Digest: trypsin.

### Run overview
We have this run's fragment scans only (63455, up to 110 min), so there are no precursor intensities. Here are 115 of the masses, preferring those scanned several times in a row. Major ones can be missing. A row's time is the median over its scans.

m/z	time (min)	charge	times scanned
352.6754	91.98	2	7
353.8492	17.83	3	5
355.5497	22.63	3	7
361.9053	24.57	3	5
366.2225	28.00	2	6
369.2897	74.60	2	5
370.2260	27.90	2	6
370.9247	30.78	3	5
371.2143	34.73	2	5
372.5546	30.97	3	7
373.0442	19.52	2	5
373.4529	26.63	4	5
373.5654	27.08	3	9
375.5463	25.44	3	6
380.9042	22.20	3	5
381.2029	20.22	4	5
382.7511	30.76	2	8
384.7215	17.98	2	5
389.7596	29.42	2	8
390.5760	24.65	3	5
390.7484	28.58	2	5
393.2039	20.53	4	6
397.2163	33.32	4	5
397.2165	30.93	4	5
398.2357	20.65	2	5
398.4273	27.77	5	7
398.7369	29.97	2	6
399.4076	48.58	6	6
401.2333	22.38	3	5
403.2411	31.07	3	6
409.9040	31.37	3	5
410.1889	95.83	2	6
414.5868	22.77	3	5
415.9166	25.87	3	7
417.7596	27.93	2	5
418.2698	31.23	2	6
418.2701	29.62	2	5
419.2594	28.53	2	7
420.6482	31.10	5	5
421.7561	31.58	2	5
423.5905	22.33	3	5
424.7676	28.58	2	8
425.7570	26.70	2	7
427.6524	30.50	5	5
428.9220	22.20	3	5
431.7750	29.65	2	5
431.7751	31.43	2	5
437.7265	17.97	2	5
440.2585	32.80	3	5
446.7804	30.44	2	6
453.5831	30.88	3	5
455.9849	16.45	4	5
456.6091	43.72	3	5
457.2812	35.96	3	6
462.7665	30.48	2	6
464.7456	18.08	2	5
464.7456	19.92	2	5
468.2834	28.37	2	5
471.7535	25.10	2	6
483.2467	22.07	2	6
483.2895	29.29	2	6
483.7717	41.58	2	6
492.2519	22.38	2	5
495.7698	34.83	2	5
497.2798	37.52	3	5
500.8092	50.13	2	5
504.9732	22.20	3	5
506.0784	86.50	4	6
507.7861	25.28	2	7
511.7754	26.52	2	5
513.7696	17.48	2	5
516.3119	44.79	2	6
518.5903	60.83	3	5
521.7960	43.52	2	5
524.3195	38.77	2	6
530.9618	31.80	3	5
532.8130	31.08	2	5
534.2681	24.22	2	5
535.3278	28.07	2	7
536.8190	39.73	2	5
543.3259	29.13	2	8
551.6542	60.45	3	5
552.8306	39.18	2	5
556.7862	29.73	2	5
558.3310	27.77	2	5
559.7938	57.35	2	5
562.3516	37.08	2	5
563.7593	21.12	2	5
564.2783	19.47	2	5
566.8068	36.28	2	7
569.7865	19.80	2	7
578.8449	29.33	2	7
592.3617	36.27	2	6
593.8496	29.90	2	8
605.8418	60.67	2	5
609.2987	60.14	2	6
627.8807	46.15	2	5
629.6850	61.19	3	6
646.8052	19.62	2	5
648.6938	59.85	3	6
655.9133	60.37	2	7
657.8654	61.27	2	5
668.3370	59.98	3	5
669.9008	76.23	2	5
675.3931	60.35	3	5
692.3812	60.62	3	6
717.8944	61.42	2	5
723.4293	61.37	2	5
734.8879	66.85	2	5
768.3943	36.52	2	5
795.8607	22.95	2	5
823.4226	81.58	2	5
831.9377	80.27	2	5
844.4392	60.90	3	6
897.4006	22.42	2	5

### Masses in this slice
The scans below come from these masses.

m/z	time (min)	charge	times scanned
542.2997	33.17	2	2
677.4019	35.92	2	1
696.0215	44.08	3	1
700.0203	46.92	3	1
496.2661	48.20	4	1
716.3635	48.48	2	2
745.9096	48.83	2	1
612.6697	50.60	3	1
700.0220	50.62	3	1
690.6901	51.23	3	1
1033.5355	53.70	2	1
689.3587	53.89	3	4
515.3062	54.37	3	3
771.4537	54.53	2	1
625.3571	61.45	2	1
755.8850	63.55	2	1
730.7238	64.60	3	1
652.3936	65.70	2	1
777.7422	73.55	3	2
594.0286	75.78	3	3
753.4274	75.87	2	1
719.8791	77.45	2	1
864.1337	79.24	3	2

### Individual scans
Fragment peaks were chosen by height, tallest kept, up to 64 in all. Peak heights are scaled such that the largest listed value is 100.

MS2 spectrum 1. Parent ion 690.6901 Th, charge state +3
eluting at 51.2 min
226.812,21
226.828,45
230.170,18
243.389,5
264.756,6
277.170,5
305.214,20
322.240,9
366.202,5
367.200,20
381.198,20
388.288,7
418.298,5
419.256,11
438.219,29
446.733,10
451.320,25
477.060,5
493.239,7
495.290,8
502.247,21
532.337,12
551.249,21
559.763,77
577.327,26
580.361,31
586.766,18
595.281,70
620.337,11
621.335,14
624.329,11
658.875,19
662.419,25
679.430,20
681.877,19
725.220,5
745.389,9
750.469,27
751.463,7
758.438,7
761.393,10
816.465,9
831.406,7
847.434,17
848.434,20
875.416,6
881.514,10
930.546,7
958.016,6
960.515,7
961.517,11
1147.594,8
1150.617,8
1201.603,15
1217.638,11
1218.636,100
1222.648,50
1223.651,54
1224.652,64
Labelled peaks: y1+ 451.320; y2+ 580.361; y3+ 679.430; y4+ 750.469; y5+ 881.514; b1+ 495.290; b2+ 624.329; b3+ 761.393; b3++ 381.198; b4++ 438.219; b5++ 502.247; b6++ 559.763; b7++ 595.281; b5-H2O++ 493.239; b6-NH3++ 551.249; b7-NH3++ 586.766; intact tag 305.214
Peptide: [TMTpro]-W[Trp->Kynurenin]EHNQDAMAVEK[TMTpro]
P(correct): 90%
Other contenders: none found

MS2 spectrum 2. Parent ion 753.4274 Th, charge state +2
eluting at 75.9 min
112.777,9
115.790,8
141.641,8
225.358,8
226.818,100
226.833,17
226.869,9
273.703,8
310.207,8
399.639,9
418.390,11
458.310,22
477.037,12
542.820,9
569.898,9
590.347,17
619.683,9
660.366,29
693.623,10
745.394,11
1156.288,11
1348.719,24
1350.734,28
Labelled peaks: nothing assigned
Peptide: unassigned

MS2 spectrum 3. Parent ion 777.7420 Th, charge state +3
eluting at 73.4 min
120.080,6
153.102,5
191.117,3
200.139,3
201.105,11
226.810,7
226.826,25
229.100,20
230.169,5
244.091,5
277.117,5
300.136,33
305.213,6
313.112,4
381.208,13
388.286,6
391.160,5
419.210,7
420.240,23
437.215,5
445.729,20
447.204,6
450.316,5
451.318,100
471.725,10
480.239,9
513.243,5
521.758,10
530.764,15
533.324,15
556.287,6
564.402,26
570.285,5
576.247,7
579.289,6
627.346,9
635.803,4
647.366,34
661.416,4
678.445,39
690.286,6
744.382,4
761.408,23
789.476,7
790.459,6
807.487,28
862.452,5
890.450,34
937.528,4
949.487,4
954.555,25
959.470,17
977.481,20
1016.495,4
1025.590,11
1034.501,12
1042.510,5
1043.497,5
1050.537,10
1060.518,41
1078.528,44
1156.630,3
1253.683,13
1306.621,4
Labelled peaks: y1+ 451.318; y2+ 564.402; y3+ 678.445; y4+ 807.487; y5+ 954.555; y6+ 1025.590; y7+ 1156.630; y8+ 1253.683; y8++ 627.346; b1+ 420.240; b2+ 533.324; b3+ 647.366; b4+ 761.408; b5+ 890.450; b6+ 977.481; b7+ 1078.528; b9+ 1306.621; y3-NH3+ 661.416; y4-H2O+ 789.476; y4-NH3+ 790.459; y5-NH3+ 937.528; b4-NH3+ 744.382; b6-H2O+ 959.470; b7-H2O+ 1060.518; a5+ 862.452; a6+ 949.487; a7+ 1050.537; internal-PM-CO 201.105; internal-PM 229.100; internal-NE 244.091; internal-FE 277.117; internal-PMA 300.136; internal-FEN 391.160; internal-PMAF 447.204; internal-PMAFE 576.247; internal-PMAFEN 690.286; immonium F 120.080; intact tag 305.213
Peptide: [TMTpro]-DLNNESTPMAFENIK[TMTpro]
P(correct): 99%
Other contenders: none found

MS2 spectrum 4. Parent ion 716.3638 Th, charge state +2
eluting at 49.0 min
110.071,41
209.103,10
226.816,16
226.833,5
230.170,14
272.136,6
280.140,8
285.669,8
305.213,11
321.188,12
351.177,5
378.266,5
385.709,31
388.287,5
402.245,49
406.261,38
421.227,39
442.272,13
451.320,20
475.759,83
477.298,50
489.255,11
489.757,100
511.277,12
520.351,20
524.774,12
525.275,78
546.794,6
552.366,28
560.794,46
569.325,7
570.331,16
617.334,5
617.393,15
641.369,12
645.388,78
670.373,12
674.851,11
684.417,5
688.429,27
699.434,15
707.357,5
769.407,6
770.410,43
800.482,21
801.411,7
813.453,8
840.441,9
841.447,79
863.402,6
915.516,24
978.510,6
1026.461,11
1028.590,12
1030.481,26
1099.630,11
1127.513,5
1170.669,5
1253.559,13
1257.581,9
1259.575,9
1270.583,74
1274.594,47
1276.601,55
Labelled peaks: y3+ 402.245; y7+ 863.402; y8+ 1026.461; b1+ 406.261; b2+ 569.325; b3+ 670.373; b4+ 801.411; b6+ 1030.481; y2-NH3+ 272.136; a1+ 378.266; precursor-H2O++ 707.357; intact tag 305.213
Peptide: [TMTpro]-TYTMNDLNR
P(correct): 90%
Other contenders: none found
Further peaks fit a co-eluting peptide: [TMTpro]-HQAEAHAAIDTFTK[TMTpro], 3+, precursor 716.73. Ions: y1+ 451.320; y2+ 552.366; b2+ 570.331; b3+ 641.369; y3+ 699.434; b4+ 770.410; y4+ 800.482; b5+ 841.447; b6+ 978.510; y6+ 1028.590; y7+ 1099.630; y8+ 1170.669

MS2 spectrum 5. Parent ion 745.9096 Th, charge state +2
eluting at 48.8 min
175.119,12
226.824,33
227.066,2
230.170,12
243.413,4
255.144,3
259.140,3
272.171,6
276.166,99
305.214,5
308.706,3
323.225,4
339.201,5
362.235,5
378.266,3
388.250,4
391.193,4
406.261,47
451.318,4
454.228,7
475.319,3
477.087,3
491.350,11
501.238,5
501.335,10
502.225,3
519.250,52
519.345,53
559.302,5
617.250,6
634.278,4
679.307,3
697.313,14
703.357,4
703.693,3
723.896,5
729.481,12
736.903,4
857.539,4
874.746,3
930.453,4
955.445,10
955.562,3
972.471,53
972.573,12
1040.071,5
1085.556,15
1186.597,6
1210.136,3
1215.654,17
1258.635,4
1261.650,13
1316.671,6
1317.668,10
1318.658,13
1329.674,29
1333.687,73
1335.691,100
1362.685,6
Labelled peaks: y1+ 175.119; y2+ 276.166; y3+ 391.193; y4+ 519.250; y5+ 634.278; y8+ 972.471; y9+ 1085.556; b1+ 406.261; b2+ 519.345; b4+ 729.481; b5+ 857.539; b6+ 972.573; b8+ 1215.654; y2-NH3+ 259.140; y4-H2O+ 501.238; y4-NH3+ 502.225; y5-NH3+ 617.250; y8-NH3+ 955.445; b2-H2O+ 501.335; a1+ 378.266; a2+ 491.350; precursor-H2O++ 736.903; internal-PLQ 339.201; internal-PLQD 454.228; internal-PLQDQD 697.313; intact tag 305.214
Peptide: [TMTpro]-TIPLQDQDTR
P(correct): 99%
Other contenders: none found

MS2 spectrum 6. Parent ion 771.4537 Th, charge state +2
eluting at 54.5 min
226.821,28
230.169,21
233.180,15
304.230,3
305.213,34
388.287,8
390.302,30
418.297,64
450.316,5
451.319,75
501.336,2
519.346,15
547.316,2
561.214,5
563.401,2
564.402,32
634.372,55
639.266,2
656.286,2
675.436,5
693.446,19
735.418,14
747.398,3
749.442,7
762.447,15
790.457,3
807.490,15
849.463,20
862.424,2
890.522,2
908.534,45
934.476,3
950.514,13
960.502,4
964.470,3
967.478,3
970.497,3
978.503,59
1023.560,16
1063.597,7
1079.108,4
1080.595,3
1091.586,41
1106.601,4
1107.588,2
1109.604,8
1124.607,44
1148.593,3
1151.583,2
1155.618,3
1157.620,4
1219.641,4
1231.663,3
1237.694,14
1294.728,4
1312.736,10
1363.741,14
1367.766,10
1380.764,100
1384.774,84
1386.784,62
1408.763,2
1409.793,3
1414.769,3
Labelled peaks: y1+ 451.319; y2+ 564.402; y3+ 693.446; y4+ 807.490; y5+ 908.534; y6+ 1023.560; y7+ 1124.607; b1+ 418.297; b2+ 519.346; b3+ 634.372; b4+ 735.418; b5+ 849.463; b6+ 978.503; b7+ 1091.586; y3-H2O+ 675.436; y4-NH3+ 790.457; y5-H2O+ 890.522; y7-H2O+ 1106.601; y7-NH3+ 1107.588; b2-H2O+ 501.336; a1+ 390.302; a6+ 950.514; a7+ 1063.597; precursor-H2O++ 762.447; intact tag 305.213
Peptide: [TMTpro]-ITDTNEIK[TMTpro]
P(correct): 99%
Other contenders: none found

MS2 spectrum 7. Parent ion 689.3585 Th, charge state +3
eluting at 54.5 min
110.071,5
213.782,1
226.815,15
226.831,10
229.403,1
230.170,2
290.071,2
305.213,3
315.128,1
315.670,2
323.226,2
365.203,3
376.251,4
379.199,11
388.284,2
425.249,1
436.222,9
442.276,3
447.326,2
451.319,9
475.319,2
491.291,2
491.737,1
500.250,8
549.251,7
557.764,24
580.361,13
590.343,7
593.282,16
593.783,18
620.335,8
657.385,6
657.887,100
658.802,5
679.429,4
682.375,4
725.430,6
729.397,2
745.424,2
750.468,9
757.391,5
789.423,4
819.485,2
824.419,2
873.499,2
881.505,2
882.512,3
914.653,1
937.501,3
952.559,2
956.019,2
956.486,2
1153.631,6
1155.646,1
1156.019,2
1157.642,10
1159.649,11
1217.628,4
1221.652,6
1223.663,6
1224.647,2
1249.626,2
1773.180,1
Relative to scan 1, the neutral mass is about 3.99 Da lighter. Recurring here: that scan's y1+, y2+, y3+, y4+ and y5+. Shifted by that mass, divided by the ion's charge: that scan's b1+ to 491.291, b2+ to 620.335, b3+ to 757.391, b3++ to 379.199, b4++ to 436.222.
Labelled peaks: y1+ 451.319; y2+ 580.361; y3+ 679.429; y4+ 750.468; y5+ 881.505; b1+ 491.291; b2+ 620.335; b3+ 757.391; b3++ 379.199; b4++ 436.222; b5++ 500.250; b6++ 557.764; b7++ 593.282; b8++ 658.802; b5-NH3++ 491.737; b6-NH3++ 549.251; a3+ 729.397; internal-QDA 315.128; immonium H 110.071; intact tag 305.213; b7++ iso1 593.783
Peptide: [TMTpro]-WEHNQDAMAVEK[TMTpro]
P(correct): 99%
Other contenders: none found
Further peaks fit a co-eluting peptide: [TMTpro]-AVDSM[Oxidation]IPIGR, 2+, precursor 689.89. Ions: y4+ 442.276; b2+ 475.319; b3+ 590.343; y7+ 789.423; b6+ 937.501

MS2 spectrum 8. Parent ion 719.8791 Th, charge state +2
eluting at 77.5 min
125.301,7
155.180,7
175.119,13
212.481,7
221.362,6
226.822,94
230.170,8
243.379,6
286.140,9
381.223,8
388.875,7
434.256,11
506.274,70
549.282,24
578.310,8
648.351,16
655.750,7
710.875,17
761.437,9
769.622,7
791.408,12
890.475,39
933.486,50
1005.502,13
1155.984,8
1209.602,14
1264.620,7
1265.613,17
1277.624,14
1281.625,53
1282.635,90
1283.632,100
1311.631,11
Labelled peaks: y1+ 175.119; y4+ 506.274; y7+ 791.408; y8+ 890.475; y9+ 1005.502; b1+ 434.256; b2+ 549.282; b3+ 648.351; b4+ 761.437; b6+ 933.486; precursor-H2O++ 710.875; internal-LGD 286.140
Peptide: [TMTpro]-Q[Deamidated]DVLGDLMSR
P(correct): 99%
Other contenders: none found

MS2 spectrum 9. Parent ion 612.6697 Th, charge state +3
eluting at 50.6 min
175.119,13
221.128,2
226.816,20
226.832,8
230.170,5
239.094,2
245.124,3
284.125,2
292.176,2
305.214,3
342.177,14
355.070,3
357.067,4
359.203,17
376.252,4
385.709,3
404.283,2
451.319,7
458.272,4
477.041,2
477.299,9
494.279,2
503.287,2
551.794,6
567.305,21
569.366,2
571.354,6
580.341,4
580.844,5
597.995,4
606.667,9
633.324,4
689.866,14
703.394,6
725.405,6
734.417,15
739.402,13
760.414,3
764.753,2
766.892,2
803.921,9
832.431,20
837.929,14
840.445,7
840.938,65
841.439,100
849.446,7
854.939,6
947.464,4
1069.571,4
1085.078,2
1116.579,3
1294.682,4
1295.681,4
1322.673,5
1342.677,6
Labelled peaks: y1+ 175.119; y3+ 359.203; y4+ 458.272; y5+ 571.354; y6+ 734.417; y7+ 849.446; y10++ 567.305; b1+ 376.252; b2+ 477.299; b4+ 703.394; b5+ 760.414; b7++ 494.279; b8++ 551.794; b9++ 633.324; b10++ 689.866; b11++ 739.402; y2-NH3+ 245.124; y3-NH3+ 342.177; y4-NH3++ 221.128; y10-NH3+ 1116.579; y12-NH3+ 1342.677; precursor-H2O+++ 606.667; internal-PEG 284.125; intact tag 305.214
Peptide: [TMTpro]-ATPEGARDYLVPSR
P(correct): 99%
Other contenders: none found

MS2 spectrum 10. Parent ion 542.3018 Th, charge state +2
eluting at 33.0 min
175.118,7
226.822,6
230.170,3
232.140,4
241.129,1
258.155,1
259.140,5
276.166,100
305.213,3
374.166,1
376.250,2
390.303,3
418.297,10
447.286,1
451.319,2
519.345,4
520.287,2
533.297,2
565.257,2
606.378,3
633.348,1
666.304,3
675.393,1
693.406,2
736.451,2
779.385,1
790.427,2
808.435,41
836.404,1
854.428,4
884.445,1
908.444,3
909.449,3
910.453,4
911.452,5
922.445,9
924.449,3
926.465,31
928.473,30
Labelled peaks: y1+ 175.118; y2+ 276.166; y5+ 565.257; y6+ 666.304; b1+ 418.297; b2+ 519.345; b3+ 606.378; b4+ 693.406; b5+ 808.435; y2-H2O+ 258.155; y2-NH3+ 259.140; y3-NH3+ 374.166; b4-H2O+ 675.393; b5-H2O+ 790.427; a1+ 390.303; precursor-H2O++ 533.297; intact tag 305.213
Peptide: [TMTpro]-LTSSDTR
P(correct): 99%
Other contenders: none found

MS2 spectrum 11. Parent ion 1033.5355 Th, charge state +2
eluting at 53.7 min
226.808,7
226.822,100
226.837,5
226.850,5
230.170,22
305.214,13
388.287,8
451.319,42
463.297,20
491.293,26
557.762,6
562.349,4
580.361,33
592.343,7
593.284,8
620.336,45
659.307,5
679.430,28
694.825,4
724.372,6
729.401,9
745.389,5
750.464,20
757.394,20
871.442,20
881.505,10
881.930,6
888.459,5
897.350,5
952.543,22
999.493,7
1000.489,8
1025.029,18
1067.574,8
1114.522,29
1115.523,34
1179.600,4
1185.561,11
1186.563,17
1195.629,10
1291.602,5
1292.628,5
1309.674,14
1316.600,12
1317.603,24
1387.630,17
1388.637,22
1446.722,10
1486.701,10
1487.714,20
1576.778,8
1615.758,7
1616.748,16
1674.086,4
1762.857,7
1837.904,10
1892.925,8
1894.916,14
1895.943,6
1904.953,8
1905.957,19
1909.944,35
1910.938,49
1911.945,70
The same neutral mass as scan 7, in a different charge state. The peaks in common include scan 7's b3+, b6++, b7++, y1+, y2+, y3+, y4+ and y5+.
Labelled peaks: y1+ 451.319; y2+ 580.361; y3+ 679.430; y4+ 750.464; y5+ 881.505; y6+ 952.543; y7+ 1067.574; y8+ 1195.629; y9+ 1309.674; y10+ 1446.722; b1+ 491.293; b2+ 620.336; b3+ 757.394; b4+ 871.442; b5+ 999.493; b6+ 1114.522; b6++ 557.762; b7+ 1185.561; b7++ 593.284; b8+ 1316.600; b9+ 1387.630; b10+ 1486.701; b11+ 1615.758; y2-H2O+ 562.349; a1+ 463.297; a2+ 592.343; a3+ 729.401; precursor-NH3++ 1025.029; intact tag 305.214; b5+ iso1 1000.489; b6+ iso1 1115.523; b9+ iso1 1388.637
Peptide: [TMTpro]-WEHNQDAMAVEK[TMTpro]
P(correct): 99%
Other contenders: none found

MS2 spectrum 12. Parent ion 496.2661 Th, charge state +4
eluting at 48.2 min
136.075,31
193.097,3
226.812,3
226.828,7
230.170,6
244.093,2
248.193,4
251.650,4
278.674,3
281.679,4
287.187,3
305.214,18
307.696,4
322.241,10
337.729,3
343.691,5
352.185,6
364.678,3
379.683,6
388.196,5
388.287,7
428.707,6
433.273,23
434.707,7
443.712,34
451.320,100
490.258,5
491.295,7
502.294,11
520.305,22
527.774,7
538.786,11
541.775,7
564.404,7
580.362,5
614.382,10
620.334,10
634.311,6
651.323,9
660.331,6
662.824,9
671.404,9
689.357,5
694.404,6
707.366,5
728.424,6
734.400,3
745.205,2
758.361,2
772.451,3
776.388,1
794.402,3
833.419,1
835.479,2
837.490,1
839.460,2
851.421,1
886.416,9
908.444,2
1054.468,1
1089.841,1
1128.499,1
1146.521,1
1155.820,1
Labelled peaks: nothing assigned
Peptide: unknown

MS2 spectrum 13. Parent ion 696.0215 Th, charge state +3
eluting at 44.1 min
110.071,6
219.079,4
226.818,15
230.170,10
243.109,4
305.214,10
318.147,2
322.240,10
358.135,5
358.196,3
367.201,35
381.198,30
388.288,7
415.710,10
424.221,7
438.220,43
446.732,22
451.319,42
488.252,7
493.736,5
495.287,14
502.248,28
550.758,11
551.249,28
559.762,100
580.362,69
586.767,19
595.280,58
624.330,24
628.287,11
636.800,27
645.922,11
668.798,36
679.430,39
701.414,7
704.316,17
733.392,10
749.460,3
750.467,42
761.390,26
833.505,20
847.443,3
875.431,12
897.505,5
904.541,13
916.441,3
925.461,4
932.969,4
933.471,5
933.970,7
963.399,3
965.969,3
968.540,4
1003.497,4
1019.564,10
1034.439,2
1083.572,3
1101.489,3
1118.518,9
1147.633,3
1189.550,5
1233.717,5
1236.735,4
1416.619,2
Compared with scan 1, this peptide measures about 15.99 Da heavier. The peaks in common include that scan's b4++, b5++, b6++, b7++, y1+, y2+, y3+ and y4+. Shifted by that mass: scan 1's y5+ to 897.505.
Labelled peaks: y1+ 451.319; y2+ 580.362; y3+ 679.430; y4+ 750.467; y5+ 897.505; y6+ 968.540; y7+ 1083.572; b1+ 495.287; b2+ 624.330; b3+ 761.390; b3++ 381.198; b4+ 875.431; b4++ 438.220; b5+ 1003.497; b5++ 502.248; b6+ 1118.518; b6++ 559.762; b7+ 1189.550; b7++ 595.280; b8++ 668.798; b9++ 704.316; y5-CH4SO+ 833.505; y6-CH4SO+ 904.541; y7-CH4SO+ 1019.564; y8-CH4SO+ 1147.633; b5-NH3++ 493.736; b6-NH3+ 1101.489; b6-H2O++ 550.758; b6-NH3++ 551.249; b7-NH3++ 586.767; a3+ 733.392; a4+ 847.443; internal-AM[Oxidation] 219.079; internal-NQ 243.109; internal-M[Oxidation]AV 318.147; internal-NQD 358.135; immonium H 110.071; intact tag 305.214
Peptide: [TMTpro]-W[Trp->Kynurenin]EHNQDAM[Oxidation]AVEK[TMTpro]
P(correct): 90%
Other contenders: none found

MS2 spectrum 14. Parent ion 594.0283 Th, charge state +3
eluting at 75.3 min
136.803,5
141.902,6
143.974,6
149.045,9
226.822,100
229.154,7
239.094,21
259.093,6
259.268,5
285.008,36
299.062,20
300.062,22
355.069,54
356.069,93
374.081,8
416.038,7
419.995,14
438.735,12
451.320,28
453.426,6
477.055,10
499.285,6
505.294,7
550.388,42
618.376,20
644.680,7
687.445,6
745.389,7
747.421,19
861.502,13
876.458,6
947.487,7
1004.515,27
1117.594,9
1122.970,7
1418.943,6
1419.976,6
Labelled peaks: y1+ 451.320; y2+ 550.388; b2+ 505.294; b3+ 618.376; b4+ 747.421; b5+ 876.458; b6+ 947.487; b7+ 1004.515; b8+ 1117.594
Peptide: [TMTpro]-EAIEEAGLIVK[TMTpro]
P(correct): 99%
Other contenders: none found

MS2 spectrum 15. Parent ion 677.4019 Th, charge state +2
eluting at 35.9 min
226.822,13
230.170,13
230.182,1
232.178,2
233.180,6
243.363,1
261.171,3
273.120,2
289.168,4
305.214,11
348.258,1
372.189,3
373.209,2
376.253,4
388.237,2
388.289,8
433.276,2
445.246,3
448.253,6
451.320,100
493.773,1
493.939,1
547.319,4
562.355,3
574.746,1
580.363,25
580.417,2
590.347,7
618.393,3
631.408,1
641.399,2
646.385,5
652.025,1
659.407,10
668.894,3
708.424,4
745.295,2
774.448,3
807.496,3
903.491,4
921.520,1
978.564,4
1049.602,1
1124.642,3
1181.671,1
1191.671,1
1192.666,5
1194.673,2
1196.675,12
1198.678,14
Labelled peaks: y1+ 451.320; y2+ 580.363; y3+ 708.424; y4+ 807.496; y5+ 921.520; y6+ 978.564; b1+ 376.253; b2+ 433.276; b3+ 547.319; b4+ 646.385; b5+ 774.448; b6+ 903.491; y2-H2O+ 562.355; a1+ 348.258; a4+ 618.393; precursor-NH3++ 668.894; intact tag 305.214
Peptide: [TMTpro]-AGNVQEK[TMTpro]
P(correct): 99%
Other contenders: none found

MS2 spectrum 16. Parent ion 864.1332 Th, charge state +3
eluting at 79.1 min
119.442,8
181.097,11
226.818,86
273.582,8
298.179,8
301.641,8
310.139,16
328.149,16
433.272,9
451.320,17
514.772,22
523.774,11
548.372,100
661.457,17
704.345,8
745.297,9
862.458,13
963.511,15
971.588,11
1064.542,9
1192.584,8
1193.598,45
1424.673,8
Labelled peaks: y1+ 451.320; y2+ 548.372; y3+ 661.457; y5+ 971.588; b1+ 433.272; b6+ 862.458; b7+ 963.511; b9+ 1193.598; internal-TEP-H2O 310.139; internal-TEP 328.149
Peptide: [TMTpro]-QADTAATTEPTEVFYLPK[TMTpro]
P(correct): 99%
Other contenders: none found

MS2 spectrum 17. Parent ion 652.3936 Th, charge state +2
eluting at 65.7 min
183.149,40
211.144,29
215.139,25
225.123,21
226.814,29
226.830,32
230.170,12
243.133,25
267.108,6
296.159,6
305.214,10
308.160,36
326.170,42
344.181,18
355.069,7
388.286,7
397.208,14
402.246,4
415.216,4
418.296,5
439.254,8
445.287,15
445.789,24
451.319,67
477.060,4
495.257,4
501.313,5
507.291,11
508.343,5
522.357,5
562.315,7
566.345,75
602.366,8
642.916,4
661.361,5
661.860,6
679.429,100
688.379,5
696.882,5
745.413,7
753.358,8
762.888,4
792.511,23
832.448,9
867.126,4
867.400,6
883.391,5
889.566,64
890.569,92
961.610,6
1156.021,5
Labelled peaks: y1+ 451.319; y2+ 566.345; y3+ 679.429; y4+ 792.511; y5+ 889.566; y5++ 445.287; b2+ 243.133; b3+ 344.181; b4+ 415.216; b2-H2O+ 225.123; b3-H2O+ 326.170; b4-H2O+ 397.208; a2+ 215.139; internal-PI-CO 183.149; internal-PI 211.144; internal-PILD 439.254; intact tag 305.214
Peptide: ELTAPILDK[TMTpro]
P(correct): 99%
Other contenders: none found

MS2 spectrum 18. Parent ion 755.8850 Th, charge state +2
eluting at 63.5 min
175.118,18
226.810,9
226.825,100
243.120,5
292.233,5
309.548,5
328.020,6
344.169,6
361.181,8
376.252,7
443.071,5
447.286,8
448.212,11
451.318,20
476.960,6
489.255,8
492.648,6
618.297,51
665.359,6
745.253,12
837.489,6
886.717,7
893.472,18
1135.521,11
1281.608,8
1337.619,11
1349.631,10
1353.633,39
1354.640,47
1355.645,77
Labelled peaks: y1+ 175.118; y3+ 489.255; y4+ 618.297; y9+ 1135.521; b1+ 376.252; b2+ 447.286; b4+ 665.359; b6+ 893.472; y2-NH3+ 344.169
Peptide: [TMTpro]-AAMSLDEQWR
P(correct): 99%
Other contenders: none found

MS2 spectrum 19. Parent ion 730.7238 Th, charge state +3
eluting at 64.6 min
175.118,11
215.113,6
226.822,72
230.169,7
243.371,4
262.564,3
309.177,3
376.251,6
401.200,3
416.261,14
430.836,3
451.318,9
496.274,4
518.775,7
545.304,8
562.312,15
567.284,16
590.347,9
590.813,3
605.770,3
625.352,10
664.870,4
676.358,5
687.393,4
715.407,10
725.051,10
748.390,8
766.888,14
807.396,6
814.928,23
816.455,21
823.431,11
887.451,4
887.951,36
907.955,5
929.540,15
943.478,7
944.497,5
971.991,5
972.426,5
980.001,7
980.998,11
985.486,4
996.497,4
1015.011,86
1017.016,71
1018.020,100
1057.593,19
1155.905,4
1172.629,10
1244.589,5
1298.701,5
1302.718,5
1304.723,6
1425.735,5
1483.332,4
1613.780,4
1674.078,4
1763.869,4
Labelled peaks: y1+ 175.118; y4+ 416.261; y5+ 545.304; y7+ 715.407; y8+ 816.455; y9+ 929.540; y10+ 1057.593; y11+ 1172.629; y12++ 664.870; y14++ 814.928; y16++ 907.955; b1+ 376.251; b3+ 562.312; b4+ 748.390; b7++ 567.284; b11++ 766.888; b12++ 823.431; b13++ 887.951; b14++ 944.497; b15++ 980.001; y2-NH3+ 215.113; y13-NH3+ 1425.735; b8-NH3+ 1244.589; precursor-NH3+++ 725.051; internal-TGIE 401.200
Peptide: [TMTpro]-AGEWNRDQITGIELAGR
P(correct): 99%
Other contenders: none found

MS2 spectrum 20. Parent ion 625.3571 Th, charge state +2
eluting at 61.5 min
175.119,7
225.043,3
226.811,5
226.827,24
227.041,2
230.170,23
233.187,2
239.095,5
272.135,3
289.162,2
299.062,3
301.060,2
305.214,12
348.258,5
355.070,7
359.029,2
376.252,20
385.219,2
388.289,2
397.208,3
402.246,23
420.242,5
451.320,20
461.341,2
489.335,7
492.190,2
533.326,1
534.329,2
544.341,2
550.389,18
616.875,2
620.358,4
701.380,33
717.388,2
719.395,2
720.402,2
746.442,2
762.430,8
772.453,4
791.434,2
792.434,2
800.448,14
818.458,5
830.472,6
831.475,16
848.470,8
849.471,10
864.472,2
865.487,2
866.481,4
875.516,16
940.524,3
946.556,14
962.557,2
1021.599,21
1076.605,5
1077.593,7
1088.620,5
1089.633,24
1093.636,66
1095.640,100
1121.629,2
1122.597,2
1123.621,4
Labelled peaks: y1+ 175.119; y2+ 289.162; y3+ 402.246; y6+ 717.388; y7+ 830.472; b1+ 420.242; b2+ 533.326; b3+ 620.358; b5+ 848.470; y2-NH3+ 272.135; y3-NH3+ 385.219; intact tag 305.214
Peptide: [TMTpro]-DLSIDLNR
P(correct): 90%
Other contenders: none found

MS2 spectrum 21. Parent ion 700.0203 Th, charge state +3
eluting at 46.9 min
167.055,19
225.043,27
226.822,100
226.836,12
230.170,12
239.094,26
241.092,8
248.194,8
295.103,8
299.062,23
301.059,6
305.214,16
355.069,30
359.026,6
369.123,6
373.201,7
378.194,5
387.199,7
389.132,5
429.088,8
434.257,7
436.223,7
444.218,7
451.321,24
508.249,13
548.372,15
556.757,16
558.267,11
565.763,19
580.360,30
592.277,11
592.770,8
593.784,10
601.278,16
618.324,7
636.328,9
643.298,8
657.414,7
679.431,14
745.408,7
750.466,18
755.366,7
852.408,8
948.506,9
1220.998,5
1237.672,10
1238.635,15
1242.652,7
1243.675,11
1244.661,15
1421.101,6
Relative to scan 13, the neutral mass is about 12.00 Da heavier. The peaks in common include that scan's y1+, y2+, y3+ and y4+. Shifted by that mass, divided by the ion's charge: that scan's b2+ to 636.328, b3++ to 387.199, b4++ to 444.218, b5++ to 508.249, b6++ to 565.763.
Labelled peaks: y1+ 451.321; y2+ 580.360; y3+ 679.431; y4+ 750.466; b2+ 636.328; b3++ 387.199; b4++ 444.218; b5++ 508.249; b6++ 565.763; b7++ 601.278; b2-H2O+ 618.324; b3-H2O++ 378.194; b6-H2O++ 556.757; b7-H2O++ 592.277; b7-NH3++ 592.770; intact tag 305.214
Peptide: [TMTpro]-W[Oxidation]EHNQDAM[Oxidation]AVEK[TMTpro]
P(correct): 70%
Other contenders: none found

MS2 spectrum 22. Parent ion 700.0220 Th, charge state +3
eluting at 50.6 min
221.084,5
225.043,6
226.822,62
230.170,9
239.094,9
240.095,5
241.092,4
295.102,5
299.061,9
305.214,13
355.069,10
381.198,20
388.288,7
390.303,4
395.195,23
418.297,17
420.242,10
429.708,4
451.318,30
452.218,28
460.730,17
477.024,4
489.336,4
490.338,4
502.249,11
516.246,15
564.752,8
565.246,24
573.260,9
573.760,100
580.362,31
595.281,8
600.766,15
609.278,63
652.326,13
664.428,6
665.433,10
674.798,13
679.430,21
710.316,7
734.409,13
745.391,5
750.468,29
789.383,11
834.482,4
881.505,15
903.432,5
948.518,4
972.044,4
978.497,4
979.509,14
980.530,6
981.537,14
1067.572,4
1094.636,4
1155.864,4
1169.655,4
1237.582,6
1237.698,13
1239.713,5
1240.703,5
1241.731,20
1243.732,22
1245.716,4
Compared with scan 11, this peptide measures about 31.99 Da heavier. Shared peaks include that scan's y1+, y2+, y3+, y4+, y5+ and y7+. Shifted by that mass, divided by the ion's charge: scan 11's b2+ to 652.326, b3+ to 789.383, b4+ to 903.432, b6++ to 573.760, b7++ to 609.278.
Labelled peaks: y1+ 451.318; y2+ 580.362; y3+ 679.430; y4+ 750.468; y5+ 881.505; y7+ 1067.572; b2+ 652.326; b3+ 789.383; b3++ 395.195; b4+ 903.432; b4++ 452.218; b5++ 516.246; b6++ 573.760; b7++ 609.278; b8++ 674.798; b9++ 710.316; b6-H2O++ 564.752; b6-NH3++ 565.246; b7-NH3++ 600.766; intact tag 305.214
Peptide: [TMTpro]-W[Dioxidation]EHNQDAMAVEK[TMTpro]
P(correct): 90%
Other contenders: none found

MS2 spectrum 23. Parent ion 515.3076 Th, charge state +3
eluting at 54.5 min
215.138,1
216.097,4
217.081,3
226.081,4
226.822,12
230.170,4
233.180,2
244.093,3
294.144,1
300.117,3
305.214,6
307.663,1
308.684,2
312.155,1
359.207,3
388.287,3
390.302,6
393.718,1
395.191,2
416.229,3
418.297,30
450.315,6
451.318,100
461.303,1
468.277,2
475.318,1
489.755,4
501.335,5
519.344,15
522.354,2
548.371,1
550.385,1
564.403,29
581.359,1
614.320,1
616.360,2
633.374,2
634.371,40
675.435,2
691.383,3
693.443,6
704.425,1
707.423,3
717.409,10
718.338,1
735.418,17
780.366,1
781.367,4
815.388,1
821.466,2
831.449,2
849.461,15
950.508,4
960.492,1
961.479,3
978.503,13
Labelled peaks: y1+ 451.318; y2+ 564.403; y3+ 693.443; b1+ 418.297; b2+ 519.344; b3+ 634.371; b4+ 735.418; b5+ 849.461; b6+ 978.503; y3-H2O+ 675.435; b2-H2O+ 501.335; b3-H2O+ 616.360; b4-H2O+ 717.409; b5-H2O+ 831.449; b6-H2O+ 960.492; b6-NH3+ 961.479; a1+ 390.302; a4+ 707.423; a5+ 821.466; a6+ 950.508; internal-TN 216.097; internal-TD 217.081; internal-NE-H2O 226.081; internal-NE 244.093; intact tag 305.214
Peptide: [TMTpro]-ITDTNEIK[TMTpro] via the M+2 peak
P(correct): 99%
Other contenders: none found

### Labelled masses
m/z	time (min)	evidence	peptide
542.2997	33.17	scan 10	[TMTpro]-LTSSDTR
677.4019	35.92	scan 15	[TMTpro]-AGNVQEK[TMTpro]
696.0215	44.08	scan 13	[TMTpro]-W[Trp->Kynurenin]EHNQDAM[Oxidation]AVEK[TMTpro]
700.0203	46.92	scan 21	[TMTpro]-W[Oxidation]EHNQDAM[Oxidation]AVEK[TMTpro] (uncertain)
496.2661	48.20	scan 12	unknown
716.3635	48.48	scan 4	[TMTpro]-TYTMNDLNR
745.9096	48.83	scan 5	[TMTpro]-TIPLQDQDTR
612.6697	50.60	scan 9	[TMTpro]-ATPEGARDYLVPSR
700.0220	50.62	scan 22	[TMTpro]-W[Dioxidation]EHNQDAMAVEK[TMTpro]
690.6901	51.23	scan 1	[TMTpro]-W[Trp->Kynurenin]EHNQDAMAVEK[TMTpro]
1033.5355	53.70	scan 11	[TMTpro]-WEHNQDAMAVEK[TMTpro]
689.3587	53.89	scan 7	[TMTpro]-WEHNQDAMAVEK[TMTpro]
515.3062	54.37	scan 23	[TMTpro]-ITDTNEIK[TMTpro] via the M+2 peak
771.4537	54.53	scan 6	[TMTpro]-ITDTNEIK[TMTpro]
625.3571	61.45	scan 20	[TMTpro]-DLSIDLNR
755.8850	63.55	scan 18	[TMTpro]-AAMSLDEQWR
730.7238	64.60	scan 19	[TMTpro]-AGEWNRDQITGIELAGR
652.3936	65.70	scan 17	ELTAPILDK[TMTpro]
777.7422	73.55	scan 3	[TMTpro]-DLNNESTPMAFENIK[TMTpro]
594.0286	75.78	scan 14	[TMTpro]-EAIEEAGLIVK[TMTpro]
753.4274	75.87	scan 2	unknown
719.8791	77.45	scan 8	[TMTpro]-Q[Deamidated]DVLGDLMSR
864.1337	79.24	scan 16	[TMTpro]-QADTAATTEPTEVFYLPK[TMTpro]